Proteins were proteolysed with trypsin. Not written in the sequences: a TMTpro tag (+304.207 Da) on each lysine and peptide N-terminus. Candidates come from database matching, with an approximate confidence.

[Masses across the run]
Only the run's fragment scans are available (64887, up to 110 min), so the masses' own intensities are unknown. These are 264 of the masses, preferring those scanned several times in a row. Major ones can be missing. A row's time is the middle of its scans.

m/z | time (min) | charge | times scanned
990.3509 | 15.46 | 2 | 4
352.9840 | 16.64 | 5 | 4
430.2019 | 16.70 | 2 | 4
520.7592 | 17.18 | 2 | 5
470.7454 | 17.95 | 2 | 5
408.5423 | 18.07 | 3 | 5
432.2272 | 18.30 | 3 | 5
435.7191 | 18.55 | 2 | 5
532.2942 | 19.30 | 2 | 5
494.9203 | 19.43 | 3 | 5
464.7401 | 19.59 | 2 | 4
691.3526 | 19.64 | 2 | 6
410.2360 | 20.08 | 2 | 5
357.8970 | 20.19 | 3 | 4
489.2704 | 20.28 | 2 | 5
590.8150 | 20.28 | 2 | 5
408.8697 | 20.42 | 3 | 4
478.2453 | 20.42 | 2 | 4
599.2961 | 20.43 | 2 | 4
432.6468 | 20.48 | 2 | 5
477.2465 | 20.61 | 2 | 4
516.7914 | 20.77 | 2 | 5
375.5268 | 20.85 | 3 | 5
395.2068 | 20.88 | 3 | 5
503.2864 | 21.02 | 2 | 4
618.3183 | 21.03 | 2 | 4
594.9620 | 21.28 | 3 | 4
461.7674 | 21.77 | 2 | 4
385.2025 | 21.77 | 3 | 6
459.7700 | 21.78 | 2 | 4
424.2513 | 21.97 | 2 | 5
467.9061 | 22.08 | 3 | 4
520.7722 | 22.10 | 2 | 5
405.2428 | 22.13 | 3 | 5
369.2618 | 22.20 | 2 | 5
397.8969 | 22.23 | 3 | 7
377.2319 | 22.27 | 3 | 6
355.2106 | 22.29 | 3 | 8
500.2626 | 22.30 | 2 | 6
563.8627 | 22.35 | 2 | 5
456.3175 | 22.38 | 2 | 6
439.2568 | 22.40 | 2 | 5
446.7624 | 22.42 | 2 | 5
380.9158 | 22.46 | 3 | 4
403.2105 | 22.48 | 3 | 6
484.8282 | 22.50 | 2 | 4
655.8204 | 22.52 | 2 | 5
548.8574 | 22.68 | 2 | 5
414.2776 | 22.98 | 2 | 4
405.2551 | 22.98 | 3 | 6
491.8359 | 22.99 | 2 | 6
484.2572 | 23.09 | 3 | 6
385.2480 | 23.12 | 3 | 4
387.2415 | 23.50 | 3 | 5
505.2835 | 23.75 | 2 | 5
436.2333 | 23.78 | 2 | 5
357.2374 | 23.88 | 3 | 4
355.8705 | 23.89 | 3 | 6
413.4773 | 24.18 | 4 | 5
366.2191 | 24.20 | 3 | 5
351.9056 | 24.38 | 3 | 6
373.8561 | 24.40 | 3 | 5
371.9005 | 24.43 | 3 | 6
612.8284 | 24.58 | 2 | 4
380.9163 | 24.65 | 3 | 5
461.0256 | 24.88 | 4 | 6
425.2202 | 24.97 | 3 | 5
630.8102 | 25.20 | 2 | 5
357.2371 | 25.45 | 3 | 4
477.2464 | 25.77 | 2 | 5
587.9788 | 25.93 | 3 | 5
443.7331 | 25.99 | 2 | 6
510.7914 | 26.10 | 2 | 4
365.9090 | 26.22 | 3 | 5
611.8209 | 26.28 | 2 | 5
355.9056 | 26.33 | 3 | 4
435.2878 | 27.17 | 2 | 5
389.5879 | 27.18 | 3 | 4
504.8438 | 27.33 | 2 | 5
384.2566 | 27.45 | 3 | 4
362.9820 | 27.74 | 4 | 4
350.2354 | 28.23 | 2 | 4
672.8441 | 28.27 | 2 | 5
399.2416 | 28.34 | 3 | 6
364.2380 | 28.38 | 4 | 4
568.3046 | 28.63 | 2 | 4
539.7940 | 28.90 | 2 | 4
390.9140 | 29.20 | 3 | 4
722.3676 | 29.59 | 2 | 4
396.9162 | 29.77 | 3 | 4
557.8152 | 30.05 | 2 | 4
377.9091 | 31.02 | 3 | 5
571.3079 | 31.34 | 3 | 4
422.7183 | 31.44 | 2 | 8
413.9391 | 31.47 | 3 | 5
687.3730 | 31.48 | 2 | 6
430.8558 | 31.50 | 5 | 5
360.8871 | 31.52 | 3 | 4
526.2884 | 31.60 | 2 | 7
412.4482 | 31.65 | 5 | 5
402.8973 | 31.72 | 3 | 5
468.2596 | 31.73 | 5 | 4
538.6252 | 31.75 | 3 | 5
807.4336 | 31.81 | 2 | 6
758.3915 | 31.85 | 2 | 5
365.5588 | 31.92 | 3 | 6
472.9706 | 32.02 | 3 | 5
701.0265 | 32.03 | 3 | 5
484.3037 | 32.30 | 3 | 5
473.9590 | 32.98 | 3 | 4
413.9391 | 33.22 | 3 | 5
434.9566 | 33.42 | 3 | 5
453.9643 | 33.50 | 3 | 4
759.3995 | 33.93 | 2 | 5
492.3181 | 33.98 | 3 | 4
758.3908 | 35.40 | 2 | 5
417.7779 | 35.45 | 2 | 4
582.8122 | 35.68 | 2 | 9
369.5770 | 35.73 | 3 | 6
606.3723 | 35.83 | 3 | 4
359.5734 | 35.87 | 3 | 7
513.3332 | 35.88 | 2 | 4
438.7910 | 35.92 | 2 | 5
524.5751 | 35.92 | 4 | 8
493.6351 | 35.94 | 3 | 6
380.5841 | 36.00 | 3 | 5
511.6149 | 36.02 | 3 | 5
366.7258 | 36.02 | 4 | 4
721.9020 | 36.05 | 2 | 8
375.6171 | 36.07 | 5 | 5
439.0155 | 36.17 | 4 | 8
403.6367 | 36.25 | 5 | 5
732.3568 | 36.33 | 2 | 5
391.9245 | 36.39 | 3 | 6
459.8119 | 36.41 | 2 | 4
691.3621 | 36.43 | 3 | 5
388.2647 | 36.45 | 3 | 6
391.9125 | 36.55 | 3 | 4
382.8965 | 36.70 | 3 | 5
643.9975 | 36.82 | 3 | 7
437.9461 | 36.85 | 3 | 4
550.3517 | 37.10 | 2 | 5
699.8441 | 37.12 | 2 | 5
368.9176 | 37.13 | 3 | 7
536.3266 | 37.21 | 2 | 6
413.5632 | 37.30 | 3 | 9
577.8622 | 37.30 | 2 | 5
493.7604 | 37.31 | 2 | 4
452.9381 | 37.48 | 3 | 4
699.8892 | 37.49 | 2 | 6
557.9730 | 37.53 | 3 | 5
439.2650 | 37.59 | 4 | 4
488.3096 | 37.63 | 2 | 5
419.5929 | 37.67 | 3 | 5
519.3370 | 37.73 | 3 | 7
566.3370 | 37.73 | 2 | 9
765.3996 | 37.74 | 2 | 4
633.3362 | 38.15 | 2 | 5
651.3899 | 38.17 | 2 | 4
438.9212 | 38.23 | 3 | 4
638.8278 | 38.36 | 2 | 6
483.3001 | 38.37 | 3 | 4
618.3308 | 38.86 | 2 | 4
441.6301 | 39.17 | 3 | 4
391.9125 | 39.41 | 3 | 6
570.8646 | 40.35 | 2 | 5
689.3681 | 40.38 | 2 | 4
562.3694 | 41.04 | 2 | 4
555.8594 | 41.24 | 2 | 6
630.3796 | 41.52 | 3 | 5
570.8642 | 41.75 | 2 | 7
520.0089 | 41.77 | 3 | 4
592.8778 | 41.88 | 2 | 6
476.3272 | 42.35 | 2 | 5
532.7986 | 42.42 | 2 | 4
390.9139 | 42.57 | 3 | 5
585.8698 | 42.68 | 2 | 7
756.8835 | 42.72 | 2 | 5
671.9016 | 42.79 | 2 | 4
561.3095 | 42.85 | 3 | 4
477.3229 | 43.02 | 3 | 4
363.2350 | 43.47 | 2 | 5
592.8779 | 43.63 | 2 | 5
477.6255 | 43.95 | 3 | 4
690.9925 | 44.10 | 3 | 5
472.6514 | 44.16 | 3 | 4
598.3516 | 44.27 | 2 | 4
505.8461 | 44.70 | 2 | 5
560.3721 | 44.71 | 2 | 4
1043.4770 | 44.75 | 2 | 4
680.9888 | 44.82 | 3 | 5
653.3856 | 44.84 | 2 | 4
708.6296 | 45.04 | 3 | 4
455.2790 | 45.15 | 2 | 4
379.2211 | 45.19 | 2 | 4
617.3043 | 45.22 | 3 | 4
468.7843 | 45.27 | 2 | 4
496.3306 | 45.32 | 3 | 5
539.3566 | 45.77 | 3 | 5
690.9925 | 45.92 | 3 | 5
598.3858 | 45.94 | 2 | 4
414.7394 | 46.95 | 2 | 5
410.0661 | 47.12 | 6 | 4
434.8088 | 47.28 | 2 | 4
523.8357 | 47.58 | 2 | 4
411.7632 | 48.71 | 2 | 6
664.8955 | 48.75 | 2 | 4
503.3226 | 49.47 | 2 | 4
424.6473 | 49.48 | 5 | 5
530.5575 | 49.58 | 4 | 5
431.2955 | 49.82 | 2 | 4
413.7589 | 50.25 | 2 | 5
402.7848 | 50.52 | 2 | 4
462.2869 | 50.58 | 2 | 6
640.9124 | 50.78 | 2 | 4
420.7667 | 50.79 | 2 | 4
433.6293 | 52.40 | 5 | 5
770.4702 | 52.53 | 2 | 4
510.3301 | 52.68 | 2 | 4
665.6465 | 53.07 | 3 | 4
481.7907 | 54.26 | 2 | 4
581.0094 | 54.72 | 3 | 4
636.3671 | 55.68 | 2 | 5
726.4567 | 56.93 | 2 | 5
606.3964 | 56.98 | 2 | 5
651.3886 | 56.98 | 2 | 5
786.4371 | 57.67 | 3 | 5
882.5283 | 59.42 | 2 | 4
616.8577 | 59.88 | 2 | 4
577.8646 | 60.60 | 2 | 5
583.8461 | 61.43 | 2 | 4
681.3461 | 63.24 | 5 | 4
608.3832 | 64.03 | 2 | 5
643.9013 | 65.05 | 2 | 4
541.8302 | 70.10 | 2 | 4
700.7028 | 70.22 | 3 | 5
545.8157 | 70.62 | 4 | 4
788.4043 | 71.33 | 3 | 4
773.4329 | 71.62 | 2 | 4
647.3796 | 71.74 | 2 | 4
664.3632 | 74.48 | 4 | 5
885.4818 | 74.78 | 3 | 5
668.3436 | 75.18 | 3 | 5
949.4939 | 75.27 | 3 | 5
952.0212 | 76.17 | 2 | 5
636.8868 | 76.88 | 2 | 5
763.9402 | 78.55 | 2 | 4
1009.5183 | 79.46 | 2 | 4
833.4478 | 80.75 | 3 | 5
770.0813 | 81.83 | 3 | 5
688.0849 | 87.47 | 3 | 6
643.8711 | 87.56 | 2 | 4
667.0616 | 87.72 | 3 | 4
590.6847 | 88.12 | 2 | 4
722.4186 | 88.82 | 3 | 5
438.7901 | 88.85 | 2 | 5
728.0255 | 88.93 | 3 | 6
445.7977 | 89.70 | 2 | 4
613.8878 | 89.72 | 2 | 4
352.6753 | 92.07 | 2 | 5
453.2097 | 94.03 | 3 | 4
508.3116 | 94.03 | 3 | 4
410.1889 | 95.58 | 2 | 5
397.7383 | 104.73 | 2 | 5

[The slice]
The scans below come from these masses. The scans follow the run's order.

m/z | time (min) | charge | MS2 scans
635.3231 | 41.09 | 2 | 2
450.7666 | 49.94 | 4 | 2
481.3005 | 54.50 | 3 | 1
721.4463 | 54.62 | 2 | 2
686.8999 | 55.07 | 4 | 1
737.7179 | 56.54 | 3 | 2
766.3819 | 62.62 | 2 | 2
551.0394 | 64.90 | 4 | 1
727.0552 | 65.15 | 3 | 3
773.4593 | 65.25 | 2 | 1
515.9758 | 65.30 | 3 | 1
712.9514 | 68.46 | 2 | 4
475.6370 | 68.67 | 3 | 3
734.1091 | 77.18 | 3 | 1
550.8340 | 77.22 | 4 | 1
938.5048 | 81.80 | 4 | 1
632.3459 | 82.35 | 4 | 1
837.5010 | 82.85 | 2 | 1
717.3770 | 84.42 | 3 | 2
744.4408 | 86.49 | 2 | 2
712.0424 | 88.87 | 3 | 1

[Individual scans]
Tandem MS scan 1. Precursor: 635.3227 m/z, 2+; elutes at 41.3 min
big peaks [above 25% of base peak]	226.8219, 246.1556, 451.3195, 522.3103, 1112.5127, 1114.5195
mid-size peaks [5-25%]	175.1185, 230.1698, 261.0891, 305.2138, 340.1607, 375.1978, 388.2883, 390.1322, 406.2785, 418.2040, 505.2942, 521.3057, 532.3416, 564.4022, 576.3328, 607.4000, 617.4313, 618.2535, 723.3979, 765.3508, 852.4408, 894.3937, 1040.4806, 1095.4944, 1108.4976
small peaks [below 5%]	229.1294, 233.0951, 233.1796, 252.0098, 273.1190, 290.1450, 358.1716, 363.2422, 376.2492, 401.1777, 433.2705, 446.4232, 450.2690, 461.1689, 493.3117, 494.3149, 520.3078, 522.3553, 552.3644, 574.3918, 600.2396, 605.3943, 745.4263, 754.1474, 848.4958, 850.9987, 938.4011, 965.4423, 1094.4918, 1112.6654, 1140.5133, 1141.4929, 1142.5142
Call: AQ(+0.98)AFEQDR
Confidence in the match: fairly confident
Fragment assignments: [(175.1185, "y1"), (290.1450, "y2"), (418.2040, "y3"), (765.3508, "y6"), (894.3937, "y7"), (376.2492, "b1"), (505.2942, "b2"), (576.3328, "b3"), (723.3979, "b4"), (852.4408, "b5"), (273.1190, "y2-NH3"), (401.1777, "y3-NH3"), (305.2138, "cleaved tag")]

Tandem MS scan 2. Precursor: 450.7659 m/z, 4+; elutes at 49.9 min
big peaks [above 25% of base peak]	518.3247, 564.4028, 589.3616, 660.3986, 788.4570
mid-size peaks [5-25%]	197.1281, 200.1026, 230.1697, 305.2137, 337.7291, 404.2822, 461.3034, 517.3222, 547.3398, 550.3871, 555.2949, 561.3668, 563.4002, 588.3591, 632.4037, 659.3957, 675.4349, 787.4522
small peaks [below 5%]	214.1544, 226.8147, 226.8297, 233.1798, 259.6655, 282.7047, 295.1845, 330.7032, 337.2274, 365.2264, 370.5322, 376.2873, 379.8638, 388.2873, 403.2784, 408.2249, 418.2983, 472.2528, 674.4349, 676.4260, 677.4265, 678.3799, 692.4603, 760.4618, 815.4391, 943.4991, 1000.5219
Call: LEMHQGHLVK
Confidence in the match: fairly confident
Fragment assignments: [(550.3871, "y2"), (418.2983, "b1"), (547.3398, "b2"), (678.3799, "b3"), (815.4391, "b4"), (408.2249, "b4 2+"), (943.4991, "b5"), (472.2528, "b5 2+"), (1000.5219, "b6"), (379.8638, "b7 3+"), (305.2137, "cleaved tag")]
Likely co-fragmented peptide: VGGAAQIK (3+, m/z 451.29): b2 461.3034, b3 518.3247, y2 564.4028, b4 589.3616, b5 660.3986, y3 692.4603, b6 788.4570

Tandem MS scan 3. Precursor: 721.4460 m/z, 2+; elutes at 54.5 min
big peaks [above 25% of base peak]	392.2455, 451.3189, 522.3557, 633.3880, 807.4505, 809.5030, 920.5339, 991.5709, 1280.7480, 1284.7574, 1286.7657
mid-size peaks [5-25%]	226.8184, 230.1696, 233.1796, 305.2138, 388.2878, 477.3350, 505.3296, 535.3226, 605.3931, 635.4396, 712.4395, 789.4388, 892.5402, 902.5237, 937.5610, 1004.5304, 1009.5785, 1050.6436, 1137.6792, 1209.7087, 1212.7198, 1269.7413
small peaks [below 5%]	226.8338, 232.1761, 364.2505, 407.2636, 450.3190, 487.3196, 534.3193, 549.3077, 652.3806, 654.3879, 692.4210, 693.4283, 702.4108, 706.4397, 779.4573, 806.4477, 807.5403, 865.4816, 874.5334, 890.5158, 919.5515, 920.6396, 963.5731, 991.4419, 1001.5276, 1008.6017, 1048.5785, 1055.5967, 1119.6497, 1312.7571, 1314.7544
Call: SLQSSLAK
Confidence in the match: confident
Fragment assignments: [(451.3189, "y1"), (522.3557, "y2"), (635.4396, "y3"), (809.5030, "y5"), (937.5610, "y6"), (1050.6436, "y7"), (392.2455, "b1"), (505.3296, "b2"), (633.3880, "b3"), (807.4505, "b5"), (920.5339, "b6"), (991.5709, "b7"), (919.5515, "y6-H2O"), (487.3196, "b2-H2O"), (702.4108, "b4-H2O"), (789.4388, "b5-H2O"), (902.5237, "b6-H2O"), (364.2505, "a1"), (477.3350, "a2"), (605.3931, "a3"), (779.4573, "a5"), (892.5402, "a6"), (963.5731, "a7"), (712.4395, "p-H2O 2+"), (305.2138, "cleaved tag")]

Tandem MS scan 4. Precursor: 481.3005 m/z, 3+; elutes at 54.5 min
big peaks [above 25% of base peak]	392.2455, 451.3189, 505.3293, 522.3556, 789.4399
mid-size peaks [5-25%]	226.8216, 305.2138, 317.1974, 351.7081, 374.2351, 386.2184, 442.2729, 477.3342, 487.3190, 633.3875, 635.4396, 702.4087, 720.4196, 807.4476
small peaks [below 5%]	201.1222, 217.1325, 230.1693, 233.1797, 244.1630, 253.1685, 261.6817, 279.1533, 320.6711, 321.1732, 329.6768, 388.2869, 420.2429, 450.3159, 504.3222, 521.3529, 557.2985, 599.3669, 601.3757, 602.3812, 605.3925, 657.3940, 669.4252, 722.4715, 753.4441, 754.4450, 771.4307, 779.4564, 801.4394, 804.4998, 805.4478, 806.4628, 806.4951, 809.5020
The same neutral mass as scan 3, in a different charge state and at about the same time. Shared peaks include scan 3's b1, b2, b3, b5, y1, y2, y3 and y5.
Call: SLQSSLAK
Confidence in the match: confident
Fragment assignments: [(451.3189, "y1"), (522.3556, "y2"), (261.6817, "y2 2+"), (635.4396, "y3"), (722.4715, "y4"), (809.5020, "y5"), (392.2455, "b1"), (505.3293, "b2"), (633.3875, "b3"), (720.4196, "b4"), (807.4476, "b5"), (253.1685, "y2-NH3 2+"), (487.3190, "b2-H2O"), (702.4087, "b4-H2O"), (789.4399, "b5-H2O"), (477.3342, "a2"), (605.3925, "a3"), (779.4564, "a5"), (201.1222, "int. SL"), (305.2138, "cleaved tag")]

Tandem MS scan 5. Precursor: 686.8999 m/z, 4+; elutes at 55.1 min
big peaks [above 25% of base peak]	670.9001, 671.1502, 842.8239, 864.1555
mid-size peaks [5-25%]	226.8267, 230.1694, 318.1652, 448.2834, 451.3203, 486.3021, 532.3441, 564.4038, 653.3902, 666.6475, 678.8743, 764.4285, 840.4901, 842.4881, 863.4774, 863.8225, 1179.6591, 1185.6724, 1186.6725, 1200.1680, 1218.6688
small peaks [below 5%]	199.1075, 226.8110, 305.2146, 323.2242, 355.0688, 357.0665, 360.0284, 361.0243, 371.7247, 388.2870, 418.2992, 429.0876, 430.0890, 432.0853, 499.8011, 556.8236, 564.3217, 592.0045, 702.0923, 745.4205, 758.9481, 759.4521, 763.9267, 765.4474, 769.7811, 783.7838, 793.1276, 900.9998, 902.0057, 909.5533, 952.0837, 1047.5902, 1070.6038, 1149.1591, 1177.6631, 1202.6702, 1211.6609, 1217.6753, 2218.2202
Call: M(+15.99)NKETQPIDRETLLK
Confidence in the match: fairly confident
Fragment assignments: [(451.3203, "y1"), (564.4038, "y2"), (532.3441, "y6 2+"), (758.9481, "y10 2+"), (499.8011, "b3 2+"), (564.3217, "b4 2+"), (678.8743, "b6 2+"), (1211.6609, "b5-NH3"), (670.9001, "p-CH4SO 4+"), (305.2146, "cleaved tag"), (671.1502, "p-CH4SO 4+ M+1"), (759.4521, "y10 2+ M+1")]

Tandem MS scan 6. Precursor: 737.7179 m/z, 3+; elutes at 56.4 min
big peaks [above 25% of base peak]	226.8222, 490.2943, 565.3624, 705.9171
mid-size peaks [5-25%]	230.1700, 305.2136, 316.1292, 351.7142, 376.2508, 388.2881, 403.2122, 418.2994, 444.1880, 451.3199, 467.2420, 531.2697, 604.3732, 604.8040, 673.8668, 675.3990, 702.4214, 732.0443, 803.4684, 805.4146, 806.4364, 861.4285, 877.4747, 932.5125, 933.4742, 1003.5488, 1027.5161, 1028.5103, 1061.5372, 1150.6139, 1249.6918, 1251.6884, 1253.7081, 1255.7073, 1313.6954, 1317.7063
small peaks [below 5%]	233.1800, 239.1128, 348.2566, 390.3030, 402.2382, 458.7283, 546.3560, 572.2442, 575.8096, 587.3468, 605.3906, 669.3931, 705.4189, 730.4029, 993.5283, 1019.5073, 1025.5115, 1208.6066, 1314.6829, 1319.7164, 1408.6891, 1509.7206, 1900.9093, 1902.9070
Call: ANPW(+31.99)QQFAETHNK
Confidence in the match: fairly confident
Fragment assignments: [(451.3199, "y1"), (565.3624, "y2"), (702.4214, "y3"), (351.7142, "y3 2+"), (803.4684, "y4"), (402.2382, "y4 2+"), (932.5125, "y5"), (1003.5488, "y6"), (1150.6139, "y7"), (575.8096, "y7 2+"), (861.4285, "y11 2+"), (376.2508, "b1"), (490.2943, "b2"), (587.3468, "b3"), (805.4146, "b4"), (933.4742, "b5"), (1061.5372, "b6"), (1208.6066, "b7"), (1408.6891, "b9"), (1509.7206, "b10"), (348.2566, "a1"), (732.0443, "p-NH3 3+"), (239.1128, "int. TH"), (316.1292, "int. PW(+31.99)"), (444.1880, "int. PW(+31.99)Q"), (572.2442, "int. PW(+31.99)QQ"), (305.2136, "cleaved tag")]

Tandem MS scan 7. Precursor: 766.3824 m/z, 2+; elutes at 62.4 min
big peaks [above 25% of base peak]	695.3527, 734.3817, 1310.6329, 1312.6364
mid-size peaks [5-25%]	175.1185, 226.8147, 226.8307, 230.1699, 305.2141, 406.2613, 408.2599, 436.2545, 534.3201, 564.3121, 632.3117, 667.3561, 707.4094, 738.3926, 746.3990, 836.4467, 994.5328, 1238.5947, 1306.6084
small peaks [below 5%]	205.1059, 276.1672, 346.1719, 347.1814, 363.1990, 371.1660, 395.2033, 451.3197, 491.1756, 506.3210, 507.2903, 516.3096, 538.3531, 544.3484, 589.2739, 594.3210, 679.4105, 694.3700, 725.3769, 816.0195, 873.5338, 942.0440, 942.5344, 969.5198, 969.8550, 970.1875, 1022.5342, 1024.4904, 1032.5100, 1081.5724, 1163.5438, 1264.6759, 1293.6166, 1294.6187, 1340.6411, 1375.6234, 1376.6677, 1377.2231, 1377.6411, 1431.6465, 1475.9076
Call: MGTIEWM(+15.99)STR
Confidence in the match: fairly confident
Fragment assignments: [(175.1185, "y1"), (276.1672, "y2"), (363.1990, "y3"), (436.2545, "b1"), (594.3210, "b3"), (707.4094, "b4"), (836.4467, "b5"), (1022.5342, "b6"), (346.1719, "y3-NH3"), (632.3117, "y5-CH4SO"), (1032.5100, "y9-CH4SO"), (1238.5947, "b8-H2O"), (408.2599, "a1"), (679.4105, "a4"), (994.5328, "a6"), (734.3817, "p-CH4SO 2+"), (305.2141, "cleaved tag")]

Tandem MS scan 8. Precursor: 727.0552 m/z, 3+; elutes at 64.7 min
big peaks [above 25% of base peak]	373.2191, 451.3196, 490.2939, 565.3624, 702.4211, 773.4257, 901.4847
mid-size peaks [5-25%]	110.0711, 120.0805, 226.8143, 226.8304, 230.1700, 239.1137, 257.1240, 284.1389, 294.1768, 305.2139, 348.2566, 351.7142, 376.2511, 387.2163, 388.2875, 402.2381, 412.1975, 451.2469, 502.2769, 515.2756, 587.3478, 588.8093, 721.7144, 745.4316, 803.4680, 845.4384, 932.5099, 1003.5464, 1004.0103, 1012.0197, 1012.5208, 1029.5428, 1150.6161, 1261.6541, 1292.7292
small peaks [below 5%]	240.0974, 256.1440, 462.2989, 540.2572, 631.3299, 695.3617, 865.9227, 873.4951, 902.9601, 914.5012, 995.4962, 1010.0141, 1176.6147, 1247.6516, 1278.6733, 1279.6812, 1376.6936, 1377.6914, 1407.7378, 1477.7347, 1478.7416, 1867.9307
Against scan 6, the neutral mass is about 31.99 Da lighter. Recurring here: scan 6's y2, y3, y3 2+, y4, y4 2+, y5, y6 and y7. Shifted by that mass: scan 6's b4 to 773.4257, b5 to 901.4847, b6 to 1029.5428, b7 to 1176.6147, b9 to 1376.6936.
Call: ANPWQQFAETHNK
Confidence in the match: confident
Fragment assignments: [(451.3196, "y1"), (565.3624, "y2"), (702.4211, "y3"), (351.7142, "y3 2+"), (803.4680, "y4"), (402.2381, "y4 2+"), (932.5099, "y5"), (1003.5464, "y6"), (502.2769, "y6 2+"), (1150.6161, "y7"), (1278.6733, "y8"), (845.4384, "y11 2+"), (376.2511, "b1"), (490.2939, "b2"), (587.3478, "b3"), (773.4257, "b4"), (901.4847, "b5"), (1029.5428, "b6"), (1176.6147, "b7"), (1247.6516, "b8"), (1376.6936, "b9"), (1477.7347, "b10"), (914.5012, "y5-H2O"), (1261.6541, "y8-NH3"), (631.3299, "y8-NH3 2+"), (695.3617, "y9-NH3 2+"), (1012.5208, "b6-NH3"), (348.2566, "a1"), (462.2989, "a2"), (745.4316, "a4"), (873.4951, "a5"), (239.1137, "int. TH"), (256.1440, "int. PW-CO"), (257.1240, "int. QQ"), (284.1389, "int. PW"), (412.1975, "int. PWQ"), (540.2572, "int. PWQQ"), (110.0711, "H immonium"), (120.0805, "F immonium"), (305.2139, "cleaved tag"), (1279.6812, "y8 M+1"), (1377.6914, "b9 M+1"), (1478.7416, "b10 M+1")]

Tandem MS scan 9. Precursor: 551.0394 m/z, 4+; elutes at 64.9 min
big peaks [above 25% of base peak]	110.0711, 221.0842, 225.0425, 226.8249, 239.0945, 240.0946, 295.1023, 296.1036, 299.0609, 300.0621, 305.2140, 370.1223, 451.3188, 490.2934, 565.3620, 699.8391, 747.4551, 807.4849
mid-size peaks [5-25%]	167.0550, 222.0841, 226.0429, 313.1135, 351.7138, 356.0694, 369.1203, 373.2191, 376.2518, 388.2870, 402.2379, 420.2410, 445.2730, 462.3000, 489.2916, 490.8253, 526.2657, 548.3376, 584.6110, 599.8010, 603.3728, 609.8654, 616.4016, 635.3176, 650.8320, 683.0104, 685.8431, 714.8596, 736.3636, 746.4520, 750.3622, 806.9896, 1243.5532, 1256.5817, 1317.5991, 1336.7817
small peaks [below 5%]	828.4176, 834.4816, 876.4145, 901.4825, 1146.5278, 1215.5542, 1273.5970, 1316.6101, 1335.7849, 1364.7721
Compared with scan 8, this peptide measures about 21.98 Da heavier. Recurring here: that scan's b1, b2, b5, y1, y2, y3 2+ and y4 2+.
Call: ANPWQQFAETHNK + a sodium ion in place of a proton (+21.982 Da) (site open)
Confidence in the match: fairly confident
Fragment assignments: [(451.3188, "y1"), (565.3620, "y2"), (351.7138, "y3 2+"), (402.2379, "y4 2+"), (650.8320, "y8 2+"), (714.8596, "y9 2+"), (376.2518, "b1"), (490.2934, "b2"), (901.4825, "b5"), (548.3376, "y2-NH3"), (462.3000, "a2"), (110.0711, "H immonium"), (305.2140, "cleaved tag")]

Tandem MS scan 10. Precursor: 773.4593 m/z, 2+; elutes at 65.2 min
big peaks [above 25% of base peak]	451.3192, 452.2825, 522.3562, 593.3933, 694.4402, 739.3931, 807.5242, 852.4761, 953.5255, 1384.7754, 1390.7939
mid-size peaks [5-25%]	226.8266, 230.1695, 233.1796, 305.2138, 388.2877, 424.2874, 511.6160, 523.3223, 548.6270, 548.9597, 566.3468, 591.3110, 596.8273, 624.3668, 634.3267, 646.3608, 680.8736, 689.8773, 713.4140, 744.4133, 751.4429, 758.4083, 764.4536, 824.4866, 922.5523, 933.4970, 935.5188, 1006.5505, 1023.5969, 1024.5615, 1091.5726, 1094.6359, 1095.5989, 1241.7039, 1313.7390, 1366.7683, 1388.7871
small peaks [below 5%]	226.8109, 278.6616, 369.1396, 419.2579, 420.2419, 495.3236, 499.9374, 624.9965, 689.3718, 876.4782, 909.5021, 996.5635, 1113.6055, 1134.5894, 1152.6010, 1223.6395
Call: FATDITAAK
Confidence in the match: confident
Fragment assignments: [(451.3192, "y1"), (522.3562, "y2"), (593.3933, "y3"), (694.4402, "y4"), (807.5242, "y5"), (922.5523, "y6"), (1023.5969, "y7"), (1094.6359, "y8"), (452.2825, "b1"), (523.3223, "b2"), (624.3668, "b3"), (739.3931, "b4"), (852.4761, "b5"), (953.5255, "b6"), (1024.5615, "b7"), (1095.5989, "b8"), (935.5188, "b6-H2O"), (1006.5505, "b7-H2O"), (424.2874, "a1"), (495.3236, "a2"), (824.4866, "a5"), (996.5635, "a7"), (764.4536, "p-H2O 2+"), (305.2138, "cleaved tag")]

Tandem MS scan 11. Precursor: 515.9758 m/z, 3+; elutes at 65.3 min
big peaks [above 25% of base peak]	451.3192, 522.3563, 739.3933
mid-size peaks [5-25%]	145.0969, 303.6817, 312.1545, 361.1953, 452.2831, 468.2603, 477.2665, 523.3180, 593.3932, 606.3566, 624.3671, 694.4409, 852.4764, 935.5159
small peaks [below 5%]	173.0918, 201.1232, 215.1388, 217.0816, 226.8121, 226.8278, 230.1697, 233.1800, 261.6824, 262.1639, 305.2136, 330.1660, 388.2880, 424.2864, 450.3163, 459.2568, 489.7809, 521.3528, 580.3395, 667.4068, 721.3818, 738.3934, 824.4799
The same neutral mass as scan 10, at another charge and at about the same time. Recurring here: scan 10's b2, b3, b4, b5, y1, y2, y3 and y4.
Call: FATDITAAK
Confidence in the match: confident
Fragment assignments: [(451.3192, "y1"), (522.3563, "y2"), (261.6824, "y2 2+"), (593.3932, "y3"), (694.4409, "y4"), (452.2831, "b1"), (523.3180, "b2"), (624.3671, "b3"), (739.3933, "b4"), (852.4764, "b5"), (606.3566, "b3-H2O"), (721.3818, "b4-H2O"), (935.5159, "b6-H2O"), (424.2864, "a1"), (824.4799, "a5"), (145.0969, "int. AT-CO"), (173.0918, "int. AT"), (215.1388, "int. IT"), (217.0816, "int. TD"), (312.1545, "int. TDI-H2O"), (330.1660, "int. TDI"), (305.2136, "cleaved tag")]

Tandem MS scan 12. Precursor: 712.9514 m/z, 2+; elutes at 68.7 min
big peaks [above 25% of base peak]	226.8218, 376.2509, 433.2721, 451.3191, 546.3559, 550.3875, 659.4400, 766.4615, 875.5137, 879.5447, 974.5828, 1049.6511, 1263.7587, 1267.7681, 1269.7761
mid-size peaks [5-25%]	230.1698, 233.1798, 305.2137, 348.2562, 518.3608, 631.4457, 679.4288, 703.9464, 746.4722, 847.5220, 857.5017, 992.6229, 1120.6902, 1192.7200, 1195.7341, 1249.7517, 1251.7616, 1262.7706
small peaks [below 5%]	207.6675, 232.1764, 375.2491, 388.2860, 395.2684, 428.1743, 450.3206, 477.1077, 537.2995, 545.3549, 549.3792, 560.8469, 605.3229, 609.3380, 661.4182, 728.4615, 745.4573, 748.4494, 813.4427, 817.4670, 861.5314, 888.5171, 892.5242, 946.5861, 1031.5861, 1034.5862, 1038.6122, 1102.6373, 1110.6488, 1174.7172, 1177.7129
Call: AGILSEVK
Confidence in the match: confident
Fragment assignments: [(451.3191, "y1"), (550.3875, "y2"), (679.4288, "y3"), (766.4615, "y4"), (879.5447, "y5"), (992.6229, "y6"), (1049.6511, "y7"), (376.2509, "b1"), (433.2721, "b2"), (546.3559, "b3"), (659.4400, "b4"), (746.4722, "b5"), (875.5137, "b6"), (974.5828, "b7"), (661.4182, "y3-H2O"), (748.4494, "y4-H2O"), (861.5314, "y5-H2O"), (728.4615, "b5-H2O"), (857.5017, "b6-H2O"), (348.2562, "a1"), (518.3608, "a3"), (631.4457, "a4"), (847.5220, "a6"), (946.5861, "a7"), (703.9464, "p-H2O 2+"), (305.2137, "cleaved tag")]

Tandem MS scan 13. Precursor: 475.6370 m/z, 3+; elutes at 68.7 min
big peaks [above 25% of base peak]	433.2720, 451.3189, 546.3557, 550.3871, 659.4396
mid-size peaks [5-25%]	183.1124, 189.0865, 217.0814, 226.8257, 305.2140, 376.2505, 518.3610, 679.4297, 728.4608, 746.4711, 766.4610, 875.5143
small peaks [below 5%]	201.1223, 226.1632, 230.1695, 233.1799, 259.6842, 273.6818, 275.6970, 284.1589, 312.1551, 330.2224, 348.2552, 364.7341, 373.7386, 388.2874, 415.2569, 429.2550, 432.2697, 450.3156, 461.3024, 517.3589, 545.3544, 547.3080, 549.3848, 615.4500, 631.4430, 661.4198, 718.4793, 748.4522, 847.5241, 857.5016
The same neutral mass as scan 12, in a different charge state and at about the same time. Shared peaks include that scan's b3, b4, b5, b6, y1, y2, y3 and y4.
Call: AGILSEVK
Confidence in the match: confident
Fragment assignments: [(451.3189, "y1"), (226.1632, "y1 2+"), (550.3871, "y2"), (275.6970, "y2 2+"), (679.4297, "y3"), (766.4610, "y4"), (376.2505, "b1"), (433.2720, "b2"), (546.3557, "b3"), (659.4396, "b4"), (746.4711, "b5"), (875.5143, "b6"), (661.4198, "y3-H2O"), (748.4522, "y4-H2O"), (415.2569, "b2-H2O"), (728.4608, "b5-H2O"), (857.5016, "b6-H2O"), (348.2552, "a1"), (518.3610, "a3"), (631.4430, "a4"), (718.4793, "a5"), (847.5241, "a6"), (183.1124, "int. LS-H2O"), (189.0865, "int. SE-CO"), (201.1223, "int. LS"), (217.0814, "int. SE"), (305.2140, "cleaved tag")]

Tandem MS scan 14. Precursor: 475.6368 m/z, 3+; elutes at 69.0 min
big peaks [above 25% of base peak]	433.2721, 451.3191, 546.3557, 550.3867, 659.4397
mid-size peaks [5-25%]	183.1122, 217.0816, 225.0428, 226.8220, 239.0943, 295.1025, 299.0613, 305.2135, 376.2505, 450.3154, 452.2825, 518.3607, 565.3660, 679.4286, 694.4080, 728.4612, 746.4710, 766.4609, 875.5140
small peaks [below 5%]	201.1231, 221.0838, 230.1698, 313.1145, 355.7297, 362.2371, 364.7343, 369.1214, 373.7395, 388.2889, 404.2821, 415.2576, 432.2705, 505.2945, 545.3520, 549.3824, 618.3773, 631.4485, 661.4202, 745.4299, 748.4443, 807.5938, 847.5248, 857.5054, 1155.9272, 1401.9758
Same neutral mass as scan 12, at another charge and at about the same time. The peaks in common include scan 12's b3, b4, b5, b6, y1, y2, y3 and y4.
Call: AGILSEVK
Confidence in the match: confident
Fragment assignments: [(451.3191, "y1"), (550.3867, "y2"), (679.4286, "y3"), (766.4609, "y4"), (376.2505, "b1"), (433.2721, "b2"), (546.3557, "b3"), (659.4397, "b4"), (746.4710, "b5"), (875.5140, "b6"), (661.4202, "y3-H2O"), (748.4443, "y4-H2O"), (415.2576, "b2-H2O"), (728.4612, "b5-H2O"), (857.5054, "b6-H2O"), (518.3607, "a3"), (631.4485, "a4"), (183.1122, "int. LS-H2O"), (201.1231, "int. LS"), (217.0816, "int. SE"), (305.2135, "cleaved tag")]

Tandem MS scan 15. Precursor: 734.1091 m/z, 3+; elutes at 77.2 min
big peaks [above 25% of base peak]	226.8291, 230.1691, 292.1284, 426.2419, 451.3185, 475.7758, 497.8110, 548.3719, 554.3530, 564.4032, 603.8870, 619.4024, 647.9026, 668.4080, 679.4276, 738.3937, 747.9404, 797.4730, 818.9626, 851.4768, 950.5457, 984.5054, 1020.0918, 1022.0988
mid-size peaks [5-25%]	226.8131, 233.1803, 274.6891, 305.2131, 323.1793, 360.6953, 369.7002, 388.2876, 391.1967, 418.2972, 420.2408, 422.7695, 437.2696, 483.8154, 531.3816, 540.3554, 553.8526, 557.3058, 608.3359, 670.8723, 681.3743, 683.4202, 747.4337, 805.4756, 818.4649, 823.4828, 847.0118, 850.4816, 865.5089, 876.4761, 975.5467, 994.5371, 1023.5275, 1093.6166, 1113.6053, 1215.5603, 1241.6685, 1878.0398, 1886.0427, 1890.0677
Call: DKAALVEWDLK
Confidence in the match: confident
Fragment assignments: [(451.3185, "y1"), (564.4032, "y2"), (679.4276, "y3"), (865.5089, "y4"), (1093.6166, "y6"), (420.2408, "b1"), (497.8110, "b4 2+"), (554.3530, "b5 2+"), (603.8870, "b6 2+"), (668.4080, "b7 2+"), (818.9626, "b9 2+"), (305.2131, "cleaved tag")]
Likely co-fragmented peptide: TSSTGLVYQVVEAGKGEAPK (4+, m/z 734.17): y2 548.3719, b4 681.3743, b5 738.3937, y5 805.4756, b6 851.4768, b7 950.5457, b8 1113.6053, b9 1241.6685

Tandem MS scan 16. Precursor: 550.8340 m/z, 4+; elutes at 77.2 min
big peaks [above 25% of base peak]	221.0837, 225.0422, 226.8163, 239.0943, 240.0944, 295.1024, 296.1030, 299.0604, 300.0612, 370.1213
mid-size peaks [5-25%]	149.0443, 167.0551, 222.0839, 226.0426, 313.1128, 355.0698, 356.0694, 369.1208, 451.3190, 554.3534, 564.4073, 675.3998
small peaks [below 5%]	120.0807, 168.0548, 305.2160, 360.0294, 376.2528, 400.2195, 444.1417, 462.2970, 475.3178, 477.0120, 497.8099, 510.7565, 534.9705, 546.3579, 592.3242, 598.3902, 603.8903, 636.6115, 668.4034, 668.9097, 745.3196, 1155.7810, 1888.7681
Same neutral mass as scan 15, in a different charge state and at about the same time. Recurring here: that scan's b4 2+, b5 2+, b6 2+, b7 2+, y1 and y2.
Call: DKAALVEWDLK
Confidence in the match: fairly confident
Fragment assignments: [(451.3190, "y1"), (564.4073, "y2"), (462.2970, "b3 2+"), (497.8099, "b4 2+"), (554.3534, "b5 2+"), (603.8903, "b6 2+"), (668.4034, "b7 2+"), (305.2160, "cleaved tag"), (668.9097, "b7 2+ M+1")]

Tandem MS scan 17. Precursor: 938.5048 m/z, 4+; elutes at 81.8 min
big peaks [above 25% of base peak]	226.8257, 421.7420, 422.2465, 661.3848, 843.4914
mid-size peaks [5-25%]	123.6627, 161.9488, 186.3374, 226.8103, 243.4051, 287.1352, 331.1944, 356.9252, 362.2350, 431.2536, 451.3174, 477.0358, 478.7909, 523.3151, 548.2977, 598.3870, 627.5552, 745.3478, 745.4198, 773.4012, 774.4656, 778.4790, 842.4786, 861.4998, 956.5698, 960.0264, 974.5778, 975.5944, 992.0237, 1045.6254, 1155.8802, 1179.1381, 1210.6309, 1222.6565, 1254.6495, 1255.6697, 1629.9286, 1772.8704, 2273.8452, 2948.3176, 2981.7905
Call: NELLSLAAQSPNQVTGVRPNGLEDTPM(+15.99)FK
Confidence in the match: fairly confident
Fragment assignments: [(451.3174, "y1"), (598.3870, "y2"), (745.4198, "y3"), (842.4786, "y4"), (421.7420, "y4 2+"), (1210.6309, "y19 2+"), (548.2977, "b2"), (661.3848, "b3"), (774.4656, "b4"), (861.4998, "b5"), (974.5778, "b6"), (1045.6254, "b7"), (778.4790, "y4-CH4SO"), (843.4914, "b5-H2O"), (956.5698, "b6-H2O"), (287.1352, "int. AQS")]

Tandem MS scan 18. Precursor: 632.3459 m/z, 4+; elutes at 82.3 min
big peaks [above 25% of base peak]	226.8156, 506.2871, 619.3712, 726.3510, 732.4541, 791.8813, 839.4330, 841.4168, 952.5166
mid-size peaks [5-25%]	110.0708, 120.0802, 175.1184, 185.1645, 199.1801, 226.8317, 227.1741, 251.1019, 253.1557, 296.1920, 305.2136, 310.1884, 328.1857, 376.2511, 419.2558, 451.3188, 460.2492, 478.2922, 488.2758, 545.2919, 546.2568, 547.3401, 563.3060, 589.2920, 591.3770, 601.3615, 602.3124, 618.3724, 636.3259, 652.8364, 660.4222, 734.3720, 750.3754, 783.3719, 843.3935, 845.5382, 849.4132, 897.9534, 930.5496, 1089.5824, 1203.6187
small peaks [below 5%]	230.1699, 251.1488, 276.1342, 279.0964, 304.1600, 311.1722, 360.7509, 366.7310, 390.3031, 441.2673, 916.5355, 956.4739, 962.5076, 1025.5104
Call: NSILLVDYTNHLIHEGVER
Confidence in the match: confident
Fragment assignments: [(175.1184, "y1"), (304.1600, "y2"), (460.2492, "y4"), (589.2920, "y5"), (726.3510, "y6"), (839.4330, "y7"), (952.5166, "y8"), (1089.5824, "y9"), (545.2919, "y9 2+"), (1203.6187, "y10"), (602.3124, "y10 2+"), (652.8364, "y11 2+"), (734.3720, "y12 2+"), (791.8813, "y13 2+"), (841.4168, "y14 2+"), (897.9534, "y15 2+"), (419.2558, "b1"), (506.2871, "b2"), (619.3712, "b3"), (732.4541, "b4"), (845.5382, "b5"), (783.3719, "y13-NH3 2+"), (488.2758, "b2-H2O"), (601.3615, "b3-H2O"), (478.2922, "a2"), (591.3770, "a3"), (199.1801, "int. IL-CO"), (227.1741, "int. IL"), (251.1019, "int. DY-CO"), (251.1488, "int. HL"), (279.0964, "int. DY"), (328.1857, "int. LVD"), (441.2673, "int. LLVD"), (110.0708, "H immonium"), (305.2136, "cleaved tag")]

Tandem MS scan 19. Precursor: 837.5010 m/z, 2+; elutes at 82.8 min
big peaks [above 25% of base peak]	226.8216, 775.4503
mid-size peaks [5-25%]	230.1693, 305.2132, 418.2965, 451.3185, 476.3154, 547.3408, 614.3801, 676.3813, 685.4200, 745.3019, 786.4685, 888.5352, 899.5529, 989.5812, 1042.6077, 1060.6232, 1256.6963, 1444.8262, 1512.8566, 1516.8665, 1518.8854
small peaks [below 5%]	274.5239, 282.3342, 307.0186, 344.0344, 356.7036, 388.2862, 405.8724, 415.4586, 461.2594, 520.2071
Call: LEEVLTAYK
Confidence in the match: confident
Fragment assignments: [(451.3185, "y1"), (614.3801, "y2"), (685.4200, "y3"), (786.4685, "y4"), (899.5529, "y5"), (1256.6963, "y8"), (418.2965, "b1"), (547.3408, "b2"), (676.3813, "b3"), (775.4503, "b4"), (888.5352, "b5"), (989.5812, "b6"), (1060.6232, "b7"), (1042.6077, "b7-H2O"), (305.2132, "cleaved tag")]

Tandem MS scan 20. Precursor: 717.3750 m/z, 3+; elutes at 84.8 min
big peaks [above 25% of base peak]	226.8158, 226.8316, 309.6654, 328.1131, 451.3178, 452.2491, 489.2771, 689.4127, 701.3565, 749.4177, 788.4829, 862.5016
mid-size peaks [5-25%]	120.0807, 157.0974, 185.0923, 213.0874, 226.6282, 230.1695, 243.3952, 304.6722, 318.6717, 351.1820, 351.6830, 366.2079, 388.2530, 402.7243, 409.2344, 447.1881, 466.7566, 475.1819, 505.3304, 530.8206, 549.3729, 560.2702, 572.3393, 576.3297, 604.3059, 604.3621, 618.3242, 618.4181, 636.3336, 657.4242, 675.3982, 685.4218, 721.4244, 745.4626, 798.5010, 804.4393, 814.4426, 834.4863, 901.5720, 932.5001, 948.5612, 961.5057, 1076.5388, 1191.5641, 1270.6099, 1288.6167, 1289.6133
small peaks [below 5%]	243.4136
Call: M(+15.99)PSLLPDDFIPDVNTR
Confidence in the match: confident
Fragment assignments: [(489.2771, "y4"), (604.3059, "y5"), (701.3565, "y6"), (351.1820, "y6 2+"), (814.4426, "y7"), (961.5057, "y8"), (1076.5388, "y9"), (1191.5641, "y10"), (1288.6167, "y11"), (452.2491, "b1"), (636.3336, "b3"), (749.4177, "b4"), (862.5016, "b5"), (1270.6099, "y11-H2O"), (572.3393, "b3-CH4SO"), (618.3242, "b3-H2O"), (685.4218, "b4-CH4SO"), (798.5010, "b5-CH4SO"), (721.4244, "a4"), (328.1131, "int. PDD"), (475.1819, "int. PDDF"), (120.0807, "F immonium"), (1289.6133, "y11 M+1")]

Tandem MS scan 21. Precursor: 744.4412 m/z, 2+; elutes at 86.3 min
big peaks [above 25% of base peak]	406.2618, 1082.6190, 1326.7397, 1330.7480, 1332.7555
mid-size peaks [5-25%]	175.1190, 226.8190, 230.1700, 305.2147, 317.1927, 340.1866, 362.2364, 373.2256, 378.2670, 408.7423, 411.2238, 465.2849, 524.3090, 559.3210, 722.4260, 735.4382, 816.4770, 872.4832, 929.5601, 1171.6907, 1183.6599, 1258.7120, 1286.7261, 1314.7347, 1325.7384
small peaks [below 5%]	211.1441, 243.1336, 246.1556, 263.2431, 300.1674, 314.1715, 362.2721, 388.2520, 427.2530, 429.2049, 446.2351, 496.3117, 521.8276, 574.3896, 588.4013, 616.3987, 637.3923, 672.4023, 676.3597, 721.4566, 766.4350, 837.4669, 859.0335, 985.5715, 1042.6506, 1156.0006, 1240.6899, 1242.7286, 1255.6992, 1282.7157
Call: TPIEAIIEAAR
Confidence in the match: confident
Fragment assignments: [(175.1190, "y1"), (246.1556, "y2"), (317.1927, "y3"), (446.2351, "y4"), (559.3210, "y5"), (672.4023, "y6"), (872.4832, "y8"), (985.5715, "y9"), (1082.6190, "y10"), (406.2618, "b1"), (616.3987, "b3"), (816.4770, "b5"), (929.5601, "b6"), (1042.6506, "b7"), (1171.6907, "b8"), (1242.7286, "b9"), (300.1674, "y3-NH3"), (429.2049, "y4-NH3"), (378.2670, "a1"), (588.4013, "a3"), (735.4382, "p-H2O 2+"), (211.1441, "int. PI"), (243.1336, "int. IE"), (314.1715, "int. IEA"), (340.1866, "int. PIE"), (411.2238, "int. PIEA"), (427.2530, "int. IEAI"), (524.3090, "int. PIEAI"), (637.3923, "int. PIEAII"), (305.2147, "cleaved tag")]

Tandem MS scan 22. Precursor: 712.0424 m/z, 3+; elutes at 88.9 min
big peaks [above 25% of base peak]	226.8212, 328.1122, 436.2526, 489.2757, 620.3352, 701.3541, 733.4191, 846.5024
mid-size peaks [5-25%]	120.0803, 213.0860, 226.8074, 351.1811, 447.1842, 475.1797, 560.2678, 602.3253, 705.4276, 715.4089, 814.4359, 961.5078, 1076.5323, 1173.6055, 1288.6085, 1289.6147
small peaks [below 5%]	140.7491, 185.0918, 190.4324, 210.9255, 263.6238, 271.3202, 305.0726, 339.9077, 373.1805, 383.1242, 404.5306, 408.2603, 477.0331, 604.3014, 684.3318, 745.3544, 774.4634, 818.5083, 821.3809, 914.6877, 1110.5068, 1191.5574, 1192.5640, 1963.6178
Compared with scan 20, the neutral mass is about 16.00 Da lighter. The peaks in common include that scan's y5, y6, y6 2+, y7, y8, y9, y10 and y11. Moved by the same mass: scan 20's b1 to 436.2526, b3 to 620.3352, b4 to 733.4191, b5 to 846.5024.
Call: MPSLLPDDFIPDVNTR
Confidence in the match: confident
Fragment assignments: [(489.2757, "y4"), (604.3014, "y5"), (701.3541, "y6"), (351.1811, "y6 2+"), (814.4359, "y7"), (961.5078, "y8"), (1076.5323, "y9"), (1191.5574, "y10"), (1288.6085, "y11"), (436.2526, "b1"), (620.3352, "b3"), (733.4191, "b4"), (846.5024, "b5"), (1173.6055, "b8"), (373.1805, "y3-NH3"), (684.3318, "y6-NH3"), (602.3253, "b3-H2O"), (715.4089, "b4-H2O"), (408.2603, "a1"), (705.4276, "a4"), (818.5083, "a5"), (185.0918, "int. PS"), (213.0860, "int. PD"), (328.1122, "int. PDD"), (475.1797, "int. PDDF"), (120.0803, "F immonium"), (1192.5640, "y10 M+1"), (1289.6147, "y11 M+1")]

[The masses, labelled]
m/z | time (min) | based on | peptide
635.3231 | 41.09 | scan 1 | AQ(+0.98)AFEQDR
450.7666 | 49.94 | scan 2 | LEMHQGHLVK
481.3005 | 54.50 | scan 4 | SLQSSLAK
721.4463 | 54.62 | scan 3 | SLQSSLAK
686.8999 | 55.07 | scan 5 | M(+15.99)NKETQPIDRETLLK
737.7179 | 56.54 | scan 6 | ANPW(+31.99)QQFAETHNK
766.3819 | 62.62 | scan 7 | MGTIEWM(+15.99)STR
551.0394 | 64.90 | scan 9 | ANPWQQFAETHNK and a sodium ion in place of a proton (+21.982 Da), position not fixed by the fragments
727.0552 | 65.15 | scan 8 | ANPWQQFAETHNK
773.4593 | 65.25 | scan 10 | FATDITAAK
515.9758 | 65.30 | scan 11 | FATDITAAK
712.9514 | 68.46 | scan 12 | AGILSEVK
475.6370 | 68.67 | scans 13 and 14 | AGILSEVK
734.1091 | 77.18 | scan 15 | DKAALVEWDLK
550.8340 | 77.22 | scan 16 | DKAALVEWDLK
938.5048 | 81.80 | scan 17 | NELLSLAAQSPNQVTGVRPNGLEDTPM(+15.99)FK
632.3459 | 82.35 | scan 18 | NSILLVDYTNHLIHEGVER
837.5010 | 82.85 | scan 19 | LEEVLTAYK
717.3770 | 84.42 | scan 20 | M(+15.99)PSLLPDDFIPDVNTR
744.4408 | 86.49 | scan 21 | TPIEAIIEAAR
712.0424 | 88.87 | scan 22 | MPSLLPDDFIPDVNTR